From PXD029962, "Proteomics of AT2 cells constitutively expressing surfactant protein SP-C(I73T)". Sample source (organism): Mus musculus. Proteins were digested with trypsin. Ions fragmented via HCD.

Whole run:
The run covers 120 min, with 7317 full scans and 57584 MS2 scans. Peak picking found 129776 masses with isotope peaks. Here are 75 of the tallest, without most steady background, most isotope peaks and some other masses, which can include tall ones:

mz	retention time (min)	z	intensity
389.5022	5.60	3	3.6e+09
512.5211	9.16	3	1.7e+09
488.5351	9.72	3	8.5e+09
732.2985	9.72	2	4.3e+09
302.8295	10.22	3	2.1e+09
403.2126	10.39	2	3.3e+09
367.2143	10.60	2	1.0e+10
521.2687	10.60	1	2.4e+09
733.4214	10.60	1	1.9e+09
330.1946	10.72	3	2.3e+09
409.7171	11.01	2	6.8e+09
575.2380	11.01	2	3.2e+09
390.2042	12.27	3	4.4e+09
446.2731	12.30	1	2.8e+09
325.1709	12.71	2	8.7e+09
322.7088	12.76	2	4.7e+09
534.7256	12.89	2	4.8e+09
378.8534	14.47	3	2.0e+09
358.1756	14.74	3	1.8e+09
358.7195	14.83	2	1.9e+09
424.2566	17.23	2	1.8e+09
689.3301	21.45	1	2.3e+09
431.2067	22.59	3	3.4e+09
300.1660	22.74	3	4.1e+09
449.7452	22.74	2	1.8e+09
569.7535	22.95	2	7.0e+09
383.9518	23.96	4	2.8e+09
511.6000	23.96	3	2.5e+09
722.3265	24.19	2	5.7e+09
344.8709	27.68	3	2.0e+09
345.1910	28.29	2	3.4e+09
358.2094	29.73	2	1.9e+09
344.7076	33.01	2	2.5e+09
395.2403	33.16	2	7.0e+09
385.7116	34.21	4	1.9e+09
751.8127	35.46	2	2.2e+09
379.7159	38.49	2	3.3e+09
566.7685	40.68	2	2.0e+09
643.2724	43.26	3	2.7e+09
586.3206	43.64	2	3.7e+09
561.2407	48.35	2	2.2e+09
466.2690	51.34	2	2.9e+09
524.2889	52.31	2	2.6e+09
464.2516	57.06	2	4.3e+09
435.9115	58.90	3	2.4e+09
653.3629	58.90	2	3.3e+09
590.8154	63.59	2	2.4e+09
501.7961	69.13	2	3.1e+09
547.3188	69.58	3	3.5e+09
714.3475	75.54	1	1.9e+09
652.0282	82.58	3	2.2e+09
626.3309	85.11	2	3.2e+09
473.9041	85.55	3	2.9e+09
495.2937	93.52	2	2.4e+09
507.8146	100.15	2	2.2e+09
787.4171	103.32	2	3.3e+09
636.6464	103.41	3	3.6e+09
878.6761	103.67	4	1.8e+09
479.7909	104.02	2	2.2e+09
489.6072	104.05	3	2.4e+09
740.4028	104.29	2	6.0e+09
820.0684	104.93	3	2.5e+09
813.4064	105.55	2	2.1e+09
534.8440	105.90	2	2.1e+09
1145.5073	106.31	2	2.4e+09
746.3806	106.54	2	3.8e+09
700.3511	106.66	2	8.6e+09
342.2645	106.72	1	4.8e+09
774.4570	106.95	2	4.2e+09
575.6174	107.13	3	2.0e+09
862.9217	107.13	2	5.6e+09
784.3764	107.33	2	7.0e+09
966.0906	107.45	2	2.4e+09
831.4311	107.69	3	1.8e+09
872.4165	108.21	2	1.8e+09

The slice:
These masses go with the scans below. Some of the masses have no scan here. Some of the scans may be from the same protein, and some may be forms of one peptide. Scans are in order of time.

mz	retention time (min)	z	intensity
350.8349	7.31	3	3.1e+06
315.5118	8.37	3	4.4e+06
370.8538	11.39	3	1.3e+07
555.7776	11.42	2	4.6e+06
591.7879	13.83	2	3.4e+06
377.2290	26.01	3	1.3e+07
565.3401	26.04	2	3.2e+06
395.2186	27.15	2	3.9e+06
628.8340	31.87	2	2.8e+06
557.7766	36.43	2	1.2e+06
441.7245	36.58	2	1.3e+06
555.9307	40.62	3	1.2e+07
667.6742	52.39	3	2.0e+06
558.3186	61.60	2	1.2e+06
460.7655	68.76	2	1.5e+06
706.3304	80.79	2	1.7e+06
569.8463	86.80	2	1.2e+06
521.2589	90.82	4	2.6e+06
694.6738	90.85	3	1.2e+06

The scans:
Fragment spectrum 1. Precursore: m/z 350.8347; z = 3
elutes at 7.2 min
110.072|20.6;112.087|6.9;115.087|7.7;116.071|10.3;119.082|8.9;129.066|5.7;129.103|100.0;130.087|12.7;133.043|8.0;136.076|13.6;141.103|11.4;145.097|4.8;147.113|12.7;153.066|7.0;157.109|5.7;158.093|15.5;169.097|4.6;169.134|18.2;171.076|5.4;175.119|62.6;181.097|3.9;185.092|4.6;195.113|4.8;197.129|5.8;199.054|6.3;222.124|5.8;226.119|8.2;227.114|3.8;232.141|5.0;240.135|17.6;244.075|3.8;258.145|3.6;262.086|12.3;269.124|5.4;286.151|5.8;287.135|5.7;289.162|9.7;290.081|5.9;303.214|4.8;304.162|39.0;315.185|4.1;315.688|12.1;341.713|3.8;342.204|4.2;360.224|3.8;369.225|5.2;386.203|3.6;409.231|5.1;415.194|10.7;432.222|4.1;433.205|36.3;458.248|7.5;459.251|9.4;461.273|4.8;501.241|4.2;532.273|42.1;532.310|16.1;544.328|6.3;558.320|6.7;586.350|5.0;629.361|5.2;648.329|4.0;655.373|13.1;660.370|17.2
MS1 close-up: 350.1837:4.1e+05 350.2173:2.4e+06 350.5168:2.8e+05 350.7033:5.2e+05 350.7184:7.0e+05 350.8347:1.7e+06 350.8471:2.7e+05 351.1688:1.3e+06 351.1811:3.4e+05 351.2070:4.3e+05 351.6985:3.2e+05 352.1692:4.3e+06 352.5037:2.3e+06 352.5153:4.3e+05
Proposed peptide: TC[Carbamidomethyl]EKVEER
Confidence: secure, 99%
Matched peaks: 175.119 is y1, 532.273 is y4, 304.162 is y2, 433.205 is y3, 660.370 is y5, 158.093 is y1-NH3, 262.086 is b2, 415.194 is y3-H2O, 133.043 is immonium C(cam), 112.087 is immonium R-NH3, 286.151 is y2-H2O, 157.109 is y1-H2O, 287.135 is y2-NH3, 244.075 is b2-H2O, 386.203 is y6-H2O(2+)

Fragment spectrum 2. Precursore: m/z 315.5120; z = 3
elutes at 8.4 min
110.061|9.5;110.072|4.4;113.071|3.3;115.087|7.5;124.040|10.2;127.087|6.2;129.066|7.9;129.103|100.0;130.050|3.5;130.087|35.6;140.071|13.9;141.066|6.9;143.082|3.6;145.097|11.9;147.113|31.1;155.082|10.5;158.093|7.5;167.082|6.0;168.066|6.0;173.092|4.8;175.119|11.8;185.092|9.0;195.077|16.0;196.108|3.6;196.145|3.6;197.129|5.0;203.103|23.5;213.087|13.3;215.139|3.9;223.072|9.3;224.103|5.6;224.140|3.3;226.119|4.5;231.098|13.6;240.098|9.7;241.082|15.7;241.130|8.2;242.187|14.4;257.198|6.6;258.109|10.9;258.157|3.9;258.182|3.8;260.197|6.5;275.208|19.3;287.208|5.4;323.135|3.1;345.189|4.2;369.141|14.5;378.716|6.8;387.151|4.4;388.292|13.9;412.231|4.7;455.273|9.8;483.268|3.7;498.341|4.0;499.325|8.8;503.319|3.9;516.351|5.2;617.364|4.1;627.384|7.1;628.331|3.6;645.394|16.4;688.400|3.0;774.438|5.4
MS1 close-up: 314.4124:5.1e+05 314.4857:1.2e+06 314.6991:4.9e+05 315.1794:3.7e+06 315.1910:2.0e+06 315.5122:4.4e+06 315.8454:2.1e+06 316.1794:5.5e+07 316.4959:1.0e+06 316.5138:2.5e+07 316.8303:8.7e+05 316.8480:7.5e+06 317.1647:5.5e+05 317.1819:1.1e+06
Proposed peptide: NAAANDKLK
Confidence: secure, 99%
Matched peaks: 129.103 is y1-H2O, 130.087 is y1-NH3, 147.113 is y1, 242.187 is y2-H2O, 388.292 is y3, 240.098 is b3-NH3, 158.093 is a2, 260.197 is y2, 617.364 is y5, 503.319 is y4, 688.400 is y6

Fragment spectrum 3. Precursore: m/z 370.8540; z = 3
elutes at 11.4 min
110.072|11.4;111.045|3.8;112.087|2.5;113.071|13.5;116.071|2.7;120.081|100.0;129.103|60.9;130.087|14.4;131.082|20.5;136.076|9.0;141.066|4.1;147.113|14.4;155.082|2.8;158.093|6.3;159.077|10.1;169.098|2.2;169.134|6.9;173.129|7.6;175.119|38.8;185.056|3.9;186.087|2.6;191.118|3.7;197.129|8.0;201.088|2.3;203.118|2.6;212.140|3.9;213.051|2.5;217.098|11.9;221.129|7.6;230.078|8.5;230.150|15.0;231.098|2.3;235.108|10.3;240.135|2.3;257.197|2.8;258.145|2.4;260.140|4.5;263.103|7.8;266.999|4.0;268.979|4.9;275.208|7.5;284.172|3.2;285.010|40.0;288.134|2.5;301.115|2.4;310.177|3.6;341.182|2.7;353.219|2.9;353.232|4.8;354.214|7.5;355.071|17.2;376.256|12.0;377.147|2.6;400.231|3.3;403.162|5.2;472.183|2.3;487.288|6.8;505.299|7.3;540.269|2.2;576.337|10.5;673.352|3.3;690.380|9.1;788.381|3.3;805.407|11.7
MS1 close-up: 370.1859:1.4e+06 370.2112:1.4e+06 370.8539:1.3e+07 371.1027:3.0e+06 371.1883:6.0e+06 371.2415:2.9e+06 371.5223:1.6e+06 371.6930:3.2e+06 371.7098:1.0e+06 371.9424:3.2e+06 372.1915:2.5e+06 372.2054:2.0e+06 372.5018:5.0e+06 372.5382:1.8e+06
Proposed peptide: GTFDNAETKK
Confidence: secure, 99%
Matched peaks: 120.081 is immonium F, 129.103 is y1-H2O, 131.082 is a2, 130.087 is y1-NH3, 147.113 is y1, 376.256 is y3, 805.407 is y7, 576.337 is y5, 159.077 is b2, 690.380 is y6, 275.208 is y2, 505.299 is y4, 487.288 is y4-H2O, 403.162 is b4-H2O, 141.066 is b2-H2O, 673.352 is y6-NH3, 788.381 is y7-NH3, 257.197 is y2-H2O, 377.147 is int. FDN, 288.134 is b3-H2O, 301.115 is int. DNA

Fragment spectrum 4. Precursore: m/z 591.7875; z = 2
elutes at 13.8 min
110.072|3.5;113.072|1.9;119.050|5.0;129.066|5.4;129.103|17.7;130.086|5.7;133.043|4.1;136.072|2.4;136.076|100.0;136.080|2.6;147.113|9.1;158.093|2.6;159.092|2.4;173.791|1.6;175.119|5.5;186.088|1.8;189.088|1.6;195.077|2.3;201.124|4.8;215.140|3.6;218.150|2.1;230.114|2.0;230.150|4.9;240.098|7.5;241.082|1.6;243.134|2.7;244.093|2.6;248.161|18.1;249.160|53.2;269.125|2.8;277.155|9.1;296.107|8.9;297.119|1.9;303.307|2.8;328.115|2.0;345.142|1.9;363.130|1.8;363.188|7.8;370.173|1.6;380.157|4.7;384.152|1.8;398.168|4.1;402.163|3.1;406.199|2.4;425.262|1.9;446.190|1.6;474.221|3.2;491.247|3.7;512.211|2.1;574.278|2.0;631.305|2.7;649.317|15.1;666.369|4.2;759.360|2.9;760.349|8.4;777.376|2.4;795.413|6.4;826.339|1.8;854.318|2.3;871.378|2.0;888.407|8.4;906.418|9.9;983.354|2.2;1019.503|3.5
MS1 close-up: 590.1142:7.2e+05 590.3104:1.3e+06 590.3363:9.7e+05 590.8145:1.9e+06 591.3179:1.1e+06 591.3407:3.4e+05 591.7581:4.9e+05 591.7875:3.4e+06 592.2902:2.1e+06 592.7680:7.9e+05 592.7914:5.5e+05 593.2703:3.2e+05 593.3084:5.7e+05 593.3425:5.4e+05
Proposed peptide: YLEQGTQDTK
Confidence: secure, 99%
Matched peaks: 136.076 is immonium Y, 249.160 is a2, 248.161 is y2, 129.103 is y1-H2O, 649.317 is y6, 906.418 is y8, 277.155 is b2, 147.113 is y1, 760.349 is y7-NH3, 888.407 is y8-H2O, 363.188 is y3, 130.086 is y1-NH3, 230.150 is y2-H2O, 491.247 is y4, 215.140 is int. LE-CO, 1019.503 is y9, 474.221 is y4-NH3, 402.163 is int. GTQD, 759.360 is y7-H2O, 243.134 is int. LE, 631.305 is y6-H2O, 244.093 is int. QD, 158.093 is int. QG-CO, 777.376 is y7, 406.199 is b3, 230.114 is int. TQ, 345.142 is int. TQD, 186.088 is int. QG, 446.190 is int. TQDT

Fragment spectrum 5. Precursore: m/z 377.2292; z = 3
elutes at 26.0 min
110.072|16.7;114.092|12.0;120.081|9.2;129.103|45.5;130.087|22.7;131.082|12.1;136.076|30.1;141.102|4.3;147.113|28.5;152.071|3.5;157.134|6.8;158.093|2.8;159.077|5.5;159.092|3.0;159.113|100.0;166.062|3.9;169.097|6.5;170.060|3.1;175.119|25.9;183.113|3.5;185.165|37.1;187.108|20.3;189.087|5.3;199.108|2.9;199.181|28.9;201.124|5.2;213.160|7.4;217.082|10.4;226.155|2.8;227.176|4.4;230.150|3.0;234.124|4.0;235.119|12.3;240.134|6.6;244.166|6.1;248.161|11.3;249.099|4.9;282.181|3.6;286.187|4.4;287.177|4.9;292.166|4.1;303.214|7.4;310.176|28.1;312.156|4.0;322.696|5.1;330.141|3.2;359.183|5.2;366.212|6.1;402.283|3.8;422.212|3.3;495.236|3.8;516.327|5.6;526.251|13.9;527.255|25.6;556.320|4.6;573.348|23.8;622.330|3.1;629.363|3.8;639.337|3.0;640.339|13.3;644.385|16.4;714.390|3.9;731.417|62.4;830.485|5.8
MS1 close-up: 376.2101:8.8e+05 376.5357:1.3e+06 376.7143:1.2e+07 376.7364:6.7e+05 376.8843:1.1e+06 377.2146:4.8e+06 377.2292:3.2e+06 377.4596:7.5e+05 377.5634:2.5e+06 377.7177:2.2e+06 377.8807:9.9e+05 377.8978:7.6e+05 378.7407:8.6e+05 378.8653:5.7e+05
Proposed peptide: SVLVSAGNVKR
Confidence: secure, 99%
Matched peaks: 159.113 is a2, 731.417 is y7, 175.119 is y1, 573.348 is y5, 187.108 is b2, 644.385 is y6, 303.214 is y2, 169.097 is b2-H2O, 366.212 is y7(2+), 830.485 is y8, 516.327 is y4, 322.696 is y6(2+), 287.177 is y5(2+), 556.320 is y5-NH3, 286.187 is y2-NH3, 714.390 is y7-NH3, 402.283 is y3, 282.181 is b3-H2O, 330.141 is int. SAGN, 158.093 is y1-NH3

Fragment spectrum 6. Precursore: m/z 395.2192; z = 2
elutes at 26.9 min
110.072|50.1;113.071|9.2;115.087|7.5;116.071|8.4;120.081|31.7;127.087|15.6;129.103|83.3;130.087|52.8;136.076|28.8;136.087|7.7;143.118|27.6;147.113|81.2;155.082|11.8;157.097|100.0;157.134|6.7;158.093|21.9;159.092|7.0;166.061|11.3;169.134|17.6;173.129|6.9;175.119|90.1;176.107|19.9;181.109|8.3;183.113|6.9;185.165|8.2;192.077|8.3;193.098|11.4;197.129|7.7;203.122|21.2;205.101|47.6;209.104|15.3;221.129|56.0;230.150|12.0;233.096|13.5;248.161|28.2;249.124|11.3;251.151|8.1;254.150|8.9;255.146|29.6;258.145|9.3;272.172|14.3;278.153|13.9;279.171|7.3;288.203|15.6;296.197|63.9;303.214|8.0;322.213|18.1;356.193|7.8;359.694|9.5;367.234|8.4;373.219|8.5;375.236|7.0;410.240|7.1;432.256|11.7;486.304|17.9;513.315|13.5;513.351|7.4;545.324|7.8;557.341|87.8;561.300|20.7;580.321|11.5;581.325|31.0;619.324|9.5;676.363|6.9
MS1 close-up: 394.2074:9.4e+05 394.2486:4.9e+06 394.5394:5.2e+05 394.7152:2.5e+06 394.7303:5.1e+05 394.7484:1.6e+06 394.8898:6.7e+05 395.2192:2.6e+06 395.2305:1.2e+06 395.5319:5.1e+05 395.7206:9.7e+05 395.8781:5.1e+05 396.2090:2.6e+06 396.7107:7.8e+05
Proposed peptide: TMAITPR
Confidence: secure, 99%
Matched peaks: 175.119 is y1, 557.341 is y5, 205.101 is a2, 255.146 is y2-NH3, 158.093 is y1-NH3, 486.304 is y4, 272.172 is y2, 233.096 is b2, 373.219 is y3, 356.193 is y3-NH3

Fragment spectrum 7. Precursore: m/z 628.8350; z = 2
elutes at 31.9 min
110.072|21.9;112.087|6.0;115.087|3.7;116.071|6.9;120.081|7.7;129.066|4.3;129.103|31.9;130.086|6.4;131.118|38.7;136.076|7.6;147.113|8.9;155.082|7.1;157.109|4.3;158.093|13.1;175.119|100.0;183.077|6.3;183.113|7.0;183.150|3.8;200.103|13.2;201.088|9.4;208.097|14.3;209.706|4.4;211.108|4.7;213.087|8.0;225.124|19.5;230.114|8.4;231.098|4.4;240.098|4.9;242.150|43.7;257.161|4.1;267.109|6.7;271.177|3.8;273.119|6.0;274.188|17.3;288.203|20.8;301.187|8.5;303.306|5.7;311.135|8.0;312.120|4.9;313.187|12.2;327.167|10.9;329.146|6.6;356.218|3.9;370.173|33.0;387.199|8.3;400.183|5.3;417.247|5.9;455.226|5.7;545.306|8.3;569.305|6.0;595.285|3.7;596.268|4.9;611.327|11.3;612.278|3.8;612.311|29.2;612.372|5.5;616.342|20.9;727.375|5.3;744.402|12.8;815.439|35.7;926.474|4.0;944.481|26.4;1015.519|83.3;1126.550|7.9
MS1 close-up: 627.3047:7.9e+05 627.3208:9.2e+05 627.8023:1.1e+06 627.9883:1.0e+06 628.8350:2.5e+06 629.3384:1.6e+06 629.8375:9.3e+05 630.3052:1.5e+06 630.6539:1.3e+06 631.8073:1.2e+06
Proposed peptide: LQAEAQAQELR
Confidence: secure, 99%
Matched peaks: 175.119 is y1, 1015.519 is y9, 242.150 is b2, 815.439 is y7, 944.481 is y8, 616.342 is y5, 288.203 is y2, 225.124 is b2-NH3, 200.103 is int. QA, 158.093 is y1-NH3, 744.402 is y6, 313.187 is b3, 201.088 is int. AE, 545.306 is y4, 311.135 is int. QAE-H2O, 1126.550 is y10-NH3, 329.146 is int. QAE, 183.077 is int. AE-H2O, 112.087 is immonium R-NH3, 417.247 is y3, 400.183 is int. QAEA, 727.375 is y6-NH3, 157.109 is y1-H2O, 926.474 is y8-H2O, 271.177 is y2-NH3

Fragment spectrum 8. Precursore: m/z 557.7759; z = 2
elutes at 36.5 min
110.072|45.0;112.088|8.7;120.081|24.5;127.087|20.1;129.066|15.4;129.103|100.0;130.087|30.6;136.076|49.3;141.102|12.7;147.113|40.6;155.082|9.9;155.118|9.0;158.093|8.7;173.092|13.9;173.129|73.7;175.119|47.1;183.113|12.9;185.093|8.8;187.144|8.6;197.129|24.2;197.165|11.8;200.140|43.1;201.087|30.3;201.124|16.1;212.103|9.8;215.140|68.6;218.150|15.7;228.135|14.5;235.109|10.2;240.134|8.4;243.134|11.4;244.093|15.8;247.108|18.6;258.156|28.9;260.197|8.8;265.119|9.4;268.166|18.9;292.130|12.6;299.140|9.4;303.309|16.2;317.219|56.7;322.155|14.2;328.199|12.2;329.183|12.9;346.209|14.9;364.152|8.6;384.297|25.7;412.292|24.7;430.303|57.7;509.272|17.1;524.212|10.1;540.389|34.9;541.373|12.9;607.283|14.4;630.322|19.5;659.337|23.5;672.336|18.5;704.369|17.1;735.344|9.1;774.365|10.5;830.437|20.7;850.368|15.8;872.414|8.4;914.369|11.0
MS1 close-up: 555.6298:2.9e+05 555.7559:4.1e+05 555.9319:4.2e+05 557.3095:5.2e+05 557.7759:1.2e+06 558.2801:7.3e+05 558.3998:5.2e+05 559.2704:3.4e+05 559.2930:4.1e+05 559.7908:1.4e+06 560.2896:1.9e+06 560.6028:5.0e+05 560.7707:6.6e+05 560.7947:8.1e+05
Proposed peptide: ELAEYYQAK
Confidence: secure, 99%
Matched peaks: 129.103 is y1-H2O, 215.140 is a2, 136.076 is immonium Y, 200.140 is y2-H2O, 147.113 is y1, 130.087 is y1-NH3, 672.336 is y5, 509.272 is y4, 201.124 is y2-NH3, 218.150 is y2, 346.209 is y3, 329.183 is y3-NH3, 328.199 is y3-H2O, 243.134 is b2, 364.152 is int. AEY, 872.414 is y7

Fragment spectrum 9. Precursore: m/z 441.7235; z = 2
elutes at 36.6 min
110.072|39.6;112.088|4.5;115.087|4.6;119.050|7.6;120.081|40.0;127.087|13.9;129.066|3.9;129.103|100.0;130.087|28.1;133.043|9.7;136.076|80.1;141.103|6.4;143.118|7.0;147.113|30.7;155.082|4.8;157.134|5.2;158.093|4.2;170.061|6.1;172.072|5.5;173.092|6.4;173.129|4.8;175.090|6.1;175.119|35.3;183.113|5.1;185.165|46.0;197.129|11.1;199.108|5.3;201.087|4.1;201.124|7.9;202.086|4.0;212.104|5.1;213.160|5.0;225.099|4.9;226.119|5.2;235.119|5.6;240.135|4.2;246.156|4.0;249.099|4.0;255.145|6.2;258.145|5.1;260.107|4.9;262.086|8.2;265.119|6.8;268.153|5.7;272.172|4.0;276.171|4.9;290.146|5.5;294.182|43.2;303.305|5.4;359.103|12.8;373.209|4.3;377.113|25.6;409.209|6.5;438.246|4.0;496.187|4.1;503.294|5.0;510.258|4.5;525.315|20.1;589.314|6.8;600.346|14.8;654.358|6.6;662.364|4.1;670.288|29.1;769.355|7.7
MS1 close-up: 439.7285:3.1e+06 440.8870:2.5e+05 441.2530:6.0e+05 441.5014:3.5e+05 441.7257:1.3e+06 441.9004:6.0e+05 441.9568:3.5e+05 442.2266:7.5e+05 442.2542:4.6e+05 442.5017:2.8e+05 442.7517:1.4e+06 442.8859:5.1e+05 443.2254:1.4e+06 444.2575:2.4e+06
Proposed peptide: LVC[Carbamidomethyl]TDFK
Confidence: secure, 99%
Matched peaks: 129.103 is y1-H2O, 185.165 is a2, 294.182 is y2, 120.081 is immonium F, 147.113 is y1, 670.288 is y5, 130.087 is y1-NH3, 377.113 is int. C[Carbamidomethyl]TD, 359.103 is int. C[Carbamidomethyl]TD-H2O, 133.043 is immonium C(cam), 769.355 is y6, 409.209 is y3, 213.160 is b2, 276.171 is y2-H2O, 510.258 is y4

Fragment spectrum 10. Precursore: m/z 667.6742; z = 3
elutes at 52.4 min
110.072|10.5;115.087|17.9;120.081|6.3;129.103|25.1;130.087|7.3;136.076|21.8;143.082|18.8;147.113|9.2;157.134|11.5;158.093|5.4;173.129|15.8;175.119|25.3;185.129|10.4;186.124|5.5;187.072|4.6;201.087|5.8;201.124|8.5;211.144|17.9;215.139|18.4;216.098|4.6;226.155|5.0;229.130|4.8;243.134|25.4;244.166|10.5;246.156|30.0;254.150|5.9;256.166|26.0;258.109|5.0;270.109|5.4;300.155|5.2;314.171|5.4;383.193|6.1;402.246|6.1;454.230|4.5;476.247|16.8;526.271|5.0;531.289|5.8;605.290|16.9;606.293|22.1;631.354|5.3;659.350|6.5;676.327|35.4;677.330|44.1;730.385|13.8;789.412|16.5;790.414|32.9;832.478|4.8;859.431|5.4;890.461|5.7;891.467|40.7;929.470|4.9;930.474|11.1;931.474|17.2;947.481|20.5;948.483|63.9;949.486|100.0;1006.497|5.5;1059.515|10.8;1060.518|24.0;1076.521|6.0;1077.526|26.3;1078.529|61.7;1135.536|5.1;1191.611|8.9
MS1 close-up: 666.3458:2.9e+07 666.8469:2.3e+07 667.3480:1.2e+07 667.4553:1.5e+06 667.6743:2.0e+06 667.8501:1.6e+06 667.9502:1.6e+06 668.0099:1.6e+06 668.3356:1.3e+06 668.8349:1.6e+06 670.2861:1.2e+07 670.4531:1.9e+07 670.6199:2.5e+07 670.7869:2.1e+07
Proposed peptide: GKLQALEGENTEAQELNR as its M+1 isotope
Confidence: favoured, 80%
Next best: GKLQALEGEN[Deamidated]TEAQELNR - outside chance, 10%; other - outside chance, 10%
A deamidated peptide is hard to tell from a heavier isotope of the unmodified one.
Matched peaks (best match): 175.119 is y1, 730.385 is y6, 659.350 is y5, 402.246 is y3, 531.289 is y4, 186.124 is b2, 859.431 is y7, 158.093 is y1-NH3

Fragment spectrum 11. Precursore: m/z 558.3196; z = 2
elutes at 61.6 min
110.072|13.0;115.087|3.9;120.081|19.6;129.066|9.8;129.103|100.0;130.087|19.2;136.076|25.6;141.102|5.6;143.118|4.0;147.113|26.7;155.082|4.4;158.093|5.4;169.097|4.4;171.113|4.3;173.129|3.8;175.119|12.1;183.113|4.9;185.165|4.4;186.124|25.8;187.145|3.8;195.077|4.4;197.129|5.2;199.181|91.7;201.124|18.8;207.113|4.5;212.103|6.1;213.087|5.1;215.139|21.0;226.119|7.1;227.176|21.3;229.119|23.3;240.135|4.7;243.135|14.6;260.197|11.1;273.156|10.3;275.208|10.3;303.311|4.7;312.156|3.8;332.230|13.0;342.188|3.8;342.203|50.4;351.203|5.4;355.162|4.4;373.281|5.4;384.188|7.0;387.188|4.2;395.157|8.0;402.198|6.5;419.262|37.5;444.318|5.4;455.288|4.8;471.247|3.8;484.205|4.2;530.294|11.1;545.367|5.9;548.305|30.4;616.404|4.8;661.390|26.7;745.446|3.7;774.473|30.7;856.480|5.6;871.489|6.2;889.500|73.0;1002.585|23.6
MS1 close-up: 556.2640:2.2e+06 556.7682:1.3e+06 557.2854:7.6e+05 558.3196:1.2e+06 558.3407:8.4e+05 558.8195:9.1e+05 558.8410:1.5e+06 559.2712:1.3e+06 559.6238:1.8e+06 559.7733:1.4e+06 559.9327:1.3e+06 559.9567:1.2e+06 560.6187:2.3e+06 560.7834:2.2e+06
Proposed peptide: LEQEATALLK
Confidence: probable, 90%
Matched peaks: 129.103 is y1-H2O, 147.113 is y1, 215.139 is a2, 130.087 is y1-NH3, 243.135 is b2, 260.197 is y2, 545.367 is y5, 856.480 is y8-NH3, 444.318 is y4, 373.281 is y3, 616.404 is y6, 745.446 is y7

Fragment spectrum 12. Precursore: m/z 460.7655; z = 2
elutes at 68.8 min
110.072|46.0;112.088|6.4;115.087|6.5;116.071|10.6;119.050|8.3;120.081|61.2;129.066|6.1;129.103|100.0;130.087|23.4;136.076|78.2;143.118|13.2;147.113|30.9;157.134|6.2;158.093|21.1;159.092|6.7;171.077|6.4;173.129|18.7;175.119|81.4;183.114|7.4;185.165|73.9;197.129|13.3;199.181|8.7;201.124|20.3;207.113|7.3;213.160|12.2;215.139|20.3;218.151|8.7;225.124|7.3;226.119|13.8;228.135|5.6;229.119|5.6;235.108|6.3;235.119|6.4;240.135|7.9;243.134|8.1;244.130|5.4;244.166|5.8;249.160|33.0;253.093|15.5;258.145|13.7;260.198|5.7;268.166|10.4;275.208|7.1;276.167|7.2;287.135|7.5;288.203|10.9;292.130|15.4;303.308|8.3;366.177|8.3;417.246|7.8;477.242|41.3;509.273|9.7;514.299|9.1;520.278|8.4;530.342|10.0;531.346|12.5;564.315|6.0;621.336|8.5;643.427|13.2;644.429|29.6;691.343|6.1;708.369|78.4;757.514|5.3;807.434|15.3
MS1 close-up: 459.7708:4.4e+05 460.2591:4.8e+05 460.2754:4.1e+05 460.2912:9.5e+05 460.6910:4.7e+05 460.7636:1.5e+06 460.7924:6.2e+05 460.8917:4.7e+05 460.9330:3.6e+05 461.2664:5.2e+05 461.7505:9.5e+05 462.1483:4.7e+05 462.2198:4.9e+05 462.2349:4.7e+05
Proposed peptide: LVSGFLER
Confidence: secure, 99%
Matched peaks: 175.119 is y1, 708.369 is y6, 185.165 is a2, 120.081 is immonium F, 158.093 is y1-NH3, 292.130 is int. SGF, 807.434 is y7, 226.119 is int. VSG-H2O, 213.160 is b2, 621.336 is y5, 417.246 is y3, 287.135 is y2-NH3, 112.088 is immonium R-NH3, 691.343 is y6-NH3, 564.315 is y4, 244.130 is int. VSG

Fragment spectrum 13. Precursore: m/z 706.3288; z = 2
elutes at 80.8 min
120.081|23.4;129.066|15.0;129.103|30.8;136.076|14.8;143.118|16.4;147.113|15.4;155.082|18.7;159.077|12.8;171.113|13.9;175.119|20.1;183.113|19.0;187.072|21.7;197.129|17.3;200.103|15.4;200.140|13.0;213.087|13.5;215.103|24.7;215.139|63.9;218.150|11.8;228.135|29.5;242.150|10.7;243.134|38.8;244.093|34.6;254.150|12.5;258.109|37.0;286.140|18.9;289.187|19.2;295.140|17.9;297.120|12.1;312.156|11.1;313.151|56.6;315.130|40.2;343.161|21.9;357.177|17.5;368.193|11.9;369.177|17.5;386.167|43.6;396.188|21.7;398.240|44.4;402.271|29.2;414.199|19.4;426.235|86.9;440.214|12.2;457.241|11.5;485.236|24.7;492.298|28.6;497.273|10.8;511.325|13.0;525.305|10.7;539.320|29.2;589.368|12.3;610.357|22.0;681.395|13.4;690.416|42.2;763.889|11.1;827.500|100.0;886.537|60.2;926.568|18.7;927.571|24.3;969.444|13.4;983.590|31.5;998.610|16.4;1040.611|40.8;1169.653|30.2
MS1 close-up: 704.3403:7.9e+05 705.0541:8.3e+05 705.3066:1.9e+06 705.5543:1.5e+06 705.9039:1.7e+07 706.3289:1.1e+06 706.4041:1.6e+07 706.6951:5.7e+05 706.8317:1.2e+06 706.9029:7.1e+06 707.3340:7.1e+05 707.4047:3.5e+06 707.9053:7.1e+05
Proposed peptide: ELAEFQNEFER
Confidence: probable, 90%
Matched peaks: 215.139 is a2, 243.134 is b2, 120.081 is immonium F, 175.119 is y1, 969.444 is y7
Probable second peptide in the scan: GAVDAAVPTNIIAAK [z=2] - 129.066 is b2, 147.113 is y1, 218.150 is y2, 228.135 is b3, 289.187 is y3, 343.161 is b4, 402.271 is y4, 414.199 is b5, 485.236 is b6, 827.500 is y8, 926.568 is y9

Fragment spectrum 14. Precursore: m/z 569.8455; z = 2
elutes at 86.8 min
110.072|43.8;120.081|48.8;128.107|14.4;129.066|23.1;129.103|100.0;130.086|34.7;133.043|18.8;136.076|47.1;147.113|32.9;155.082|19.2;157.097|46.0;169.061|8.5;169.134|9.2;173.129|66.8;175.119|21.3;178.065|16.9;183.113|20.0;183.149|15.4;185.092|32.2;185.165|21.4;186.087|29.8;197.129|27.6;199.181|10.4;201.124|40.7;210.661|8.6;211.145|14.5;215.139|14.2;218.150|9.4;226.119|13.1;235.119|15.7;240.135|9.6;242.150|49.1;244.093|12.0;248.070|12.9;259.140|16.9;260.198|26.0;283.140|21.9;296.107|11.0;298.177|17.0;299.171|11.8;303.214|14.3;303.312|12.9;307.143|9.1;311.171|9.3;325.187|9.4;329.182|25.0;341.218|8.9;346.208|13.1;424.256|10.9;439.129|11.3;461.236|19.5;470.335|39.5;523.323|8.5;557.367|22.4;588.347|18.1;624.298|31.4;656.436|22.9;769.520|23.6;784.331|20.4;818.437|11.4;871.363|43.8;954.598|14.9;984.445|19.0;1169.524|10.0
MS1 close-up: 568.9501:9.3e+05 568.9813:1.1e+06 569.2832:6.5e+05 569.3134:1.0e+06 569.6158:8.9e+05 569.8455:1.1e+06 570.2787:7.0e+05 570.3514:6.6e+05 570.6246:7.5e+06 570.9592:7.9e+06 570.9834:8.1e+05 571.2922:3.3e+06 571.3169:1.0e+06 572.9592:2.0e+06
Proposed peptide: SPGQLVSPLLK
Confidence: secure, 99%
Matched peaks: 129.103 is y1-H2O, 157.097 is a2, 470.335 is y4, 130.086 is y1-NH3, 147.113 is y1, 185.092 is b2, 260.198 is y2, 769.520 is y7, 656.436 is y6, 557.367 is y5, 283.140 is int. PGQ, 298.177 is int. SPL, 954.598 is y9, 299.171 is int. GQL
Probable second peptide in the scan: GALVTVGQLSC[Carbamidomethyl]YDQAK [z=3] - 129.066 is b2, 218.150 is y2, 242.150 is b3, 341.218 is b4, 346.208 is y3, 461.236 is y4, 624.298 is y5, 784.331 is y6, 871.363 is y7, 984.445 is y8, 1169.524 is y10

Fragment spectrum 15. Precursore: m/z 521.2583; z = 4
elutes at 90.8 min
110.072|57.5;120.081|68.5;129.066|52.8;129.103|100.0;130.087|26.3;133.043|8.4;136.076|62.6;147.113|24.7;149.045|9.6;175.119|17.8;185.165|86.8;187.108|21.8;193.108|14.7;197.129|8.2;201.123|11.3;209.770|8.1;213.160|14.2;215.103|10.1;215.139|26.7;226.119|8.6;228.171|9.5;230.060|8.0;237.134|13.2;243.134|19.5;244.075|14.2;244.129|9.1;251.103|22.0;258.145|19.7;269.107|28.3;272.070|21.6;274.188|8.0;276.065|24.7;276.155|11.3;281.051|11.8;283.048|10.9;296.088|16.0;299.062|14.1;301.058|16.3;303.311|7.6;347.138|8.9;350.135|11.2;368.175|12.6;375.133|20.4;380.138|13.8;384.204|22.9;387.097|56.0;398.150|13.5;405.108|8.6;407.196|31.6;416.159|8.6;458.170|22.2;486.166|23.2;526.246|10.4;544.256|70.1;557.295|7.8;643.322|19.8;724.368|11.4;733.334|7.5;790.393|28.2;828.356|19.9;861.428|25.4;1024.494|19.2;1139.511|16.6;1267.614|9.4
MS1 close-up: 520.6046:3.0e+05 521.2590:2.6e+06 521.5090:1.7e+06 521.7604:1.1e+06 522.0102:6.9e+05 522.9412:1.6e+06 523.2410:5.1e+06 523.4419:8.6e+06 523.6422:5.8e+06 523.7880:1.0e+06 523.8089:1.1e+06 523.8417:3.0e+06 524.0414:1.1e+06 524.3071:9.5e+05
Proposed peptide: VIEC[Carbamidomethyl]DVVKDYAFVHMEK
Confidence: secure, 99%
Matched peaks: 129.103 is y1-H2O, 185.165 is a2, 544.256 is y4, 120.081 is immonium F, 136.076 is immonium Y, 110.072 is immonium H, 387.097 is int. EC[Carbamidomethyl]D-H2O, 407.196 is y3, 269.107 is int. HM, 790.393 is y6, 215.139 is int. IE-CO, 130.087 is y1-NH3, 861.428 is y7, 276.065 is int. C[Carbamidomethyl]D, 147.113 is y1, 384.204 is int. FVH, 187.108 is int. DV-CO, 375.133 is int. C[Carbamidomethyl]DV, 643.322 is y5, 258.145 is y2-H2O, 243.134 is int. IE, 1024.494 is y8, 1139.511 is y9, 213.160 is b2, 380.138 is int. HME-H2O, 398.150 is int. HME, 237.134 is int. VH, 368.175 is int. VHM, 724.368 is y12-H2O(2+), 276.155 is y2, 350.135 is int. DYA, 526.246 is y4-H2O, 215.103 is int. DV, 228.171 is int. VK, 1267.614 is y10, 244.129 is int. KD, 405.108 is int. EC[Carbamidomethyl]D, 133.043 is immonium C(cam)

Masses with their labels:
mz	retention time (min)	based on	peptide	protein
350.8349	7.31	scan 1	TC[Carbamidomethyl]EKVEER	Dync1h1
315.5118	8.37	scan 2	NAAANDKLK	Dync1h1
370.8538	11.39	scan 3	GTFDNAETKK	Dync1h1
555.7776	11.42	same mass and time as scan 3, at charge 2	GTFDNAETKK	Dync1h1
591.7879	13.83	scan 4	YLEQGTQDTK	Ttc21a
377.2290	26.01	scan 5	SVLVSAGNVKR	Dync1h1
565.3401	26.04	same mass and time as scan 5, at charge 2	SVLVSAGNVKR	Dync1h1
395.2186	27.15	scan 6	TMAITPR	Dync1h1
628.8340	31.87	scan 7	LQAEAQAQELR	Fyco1
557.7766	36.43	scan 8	ELAEYYQAK	Ofd1
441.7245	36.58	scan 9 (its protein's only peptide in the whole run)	LVC[Carbamidomethyl]TDFK	Mtmr12 (rests on one peptide)
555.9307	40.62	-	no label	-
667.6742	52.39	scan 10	GKLQALEGENTEAQELNR as its M+1 isotope (uncertain)	Fyco1
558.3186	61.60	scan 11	LEQEATALLK	Ttc21a
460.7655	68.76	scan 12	LVSGFLER	Ttc21a
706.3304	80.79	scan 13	ELAEFQNEFER	Ofd1
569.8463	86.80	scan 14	SPGQLVSPLLK	Ttc21a
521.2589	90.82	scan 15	VIEC[Carbamidomethyl]DVVKDYAFVHMEK	Rbm14
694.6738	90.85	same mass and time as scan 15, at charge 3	VIEC[Carbamidomethyl]DVVKDYAFVHMEK	Rbm14

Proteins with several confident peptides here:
- Scans 1, 2, 3, 5 and 6: 5 peptides of Cytoplasmic dynein 1 heavy chain 1 (Dync1h1, Q9JHU4). These scans cover residues 789-796, 1089-1098, 2093-2103, 3166-3172 and 3231-3239 of its 4644 residues.
- Scans 4, 11, 12 and 14: 4 peptides of Tetratricopeptide repeat protein 21A (Ttc21a, Q8C0S4). These scans cover residues 169-178, 310-317, 413-422 and 467-477 of its 1314 residues.
- Scans 7 and 10: 2 peptides of FYVE and coiled-coil domain-containing protein 1 (Fyco1, Q8VDC1). These scans cover residues 396-413 and 685-695 of its 1437 residues.
- Scans 8 and 13: 2 peptides of Centriole and centriolar satellite protein OFD1 (Ofd1, Q80Z25). These scans cover residues 145-153 and 241-251 of its 1017 residues.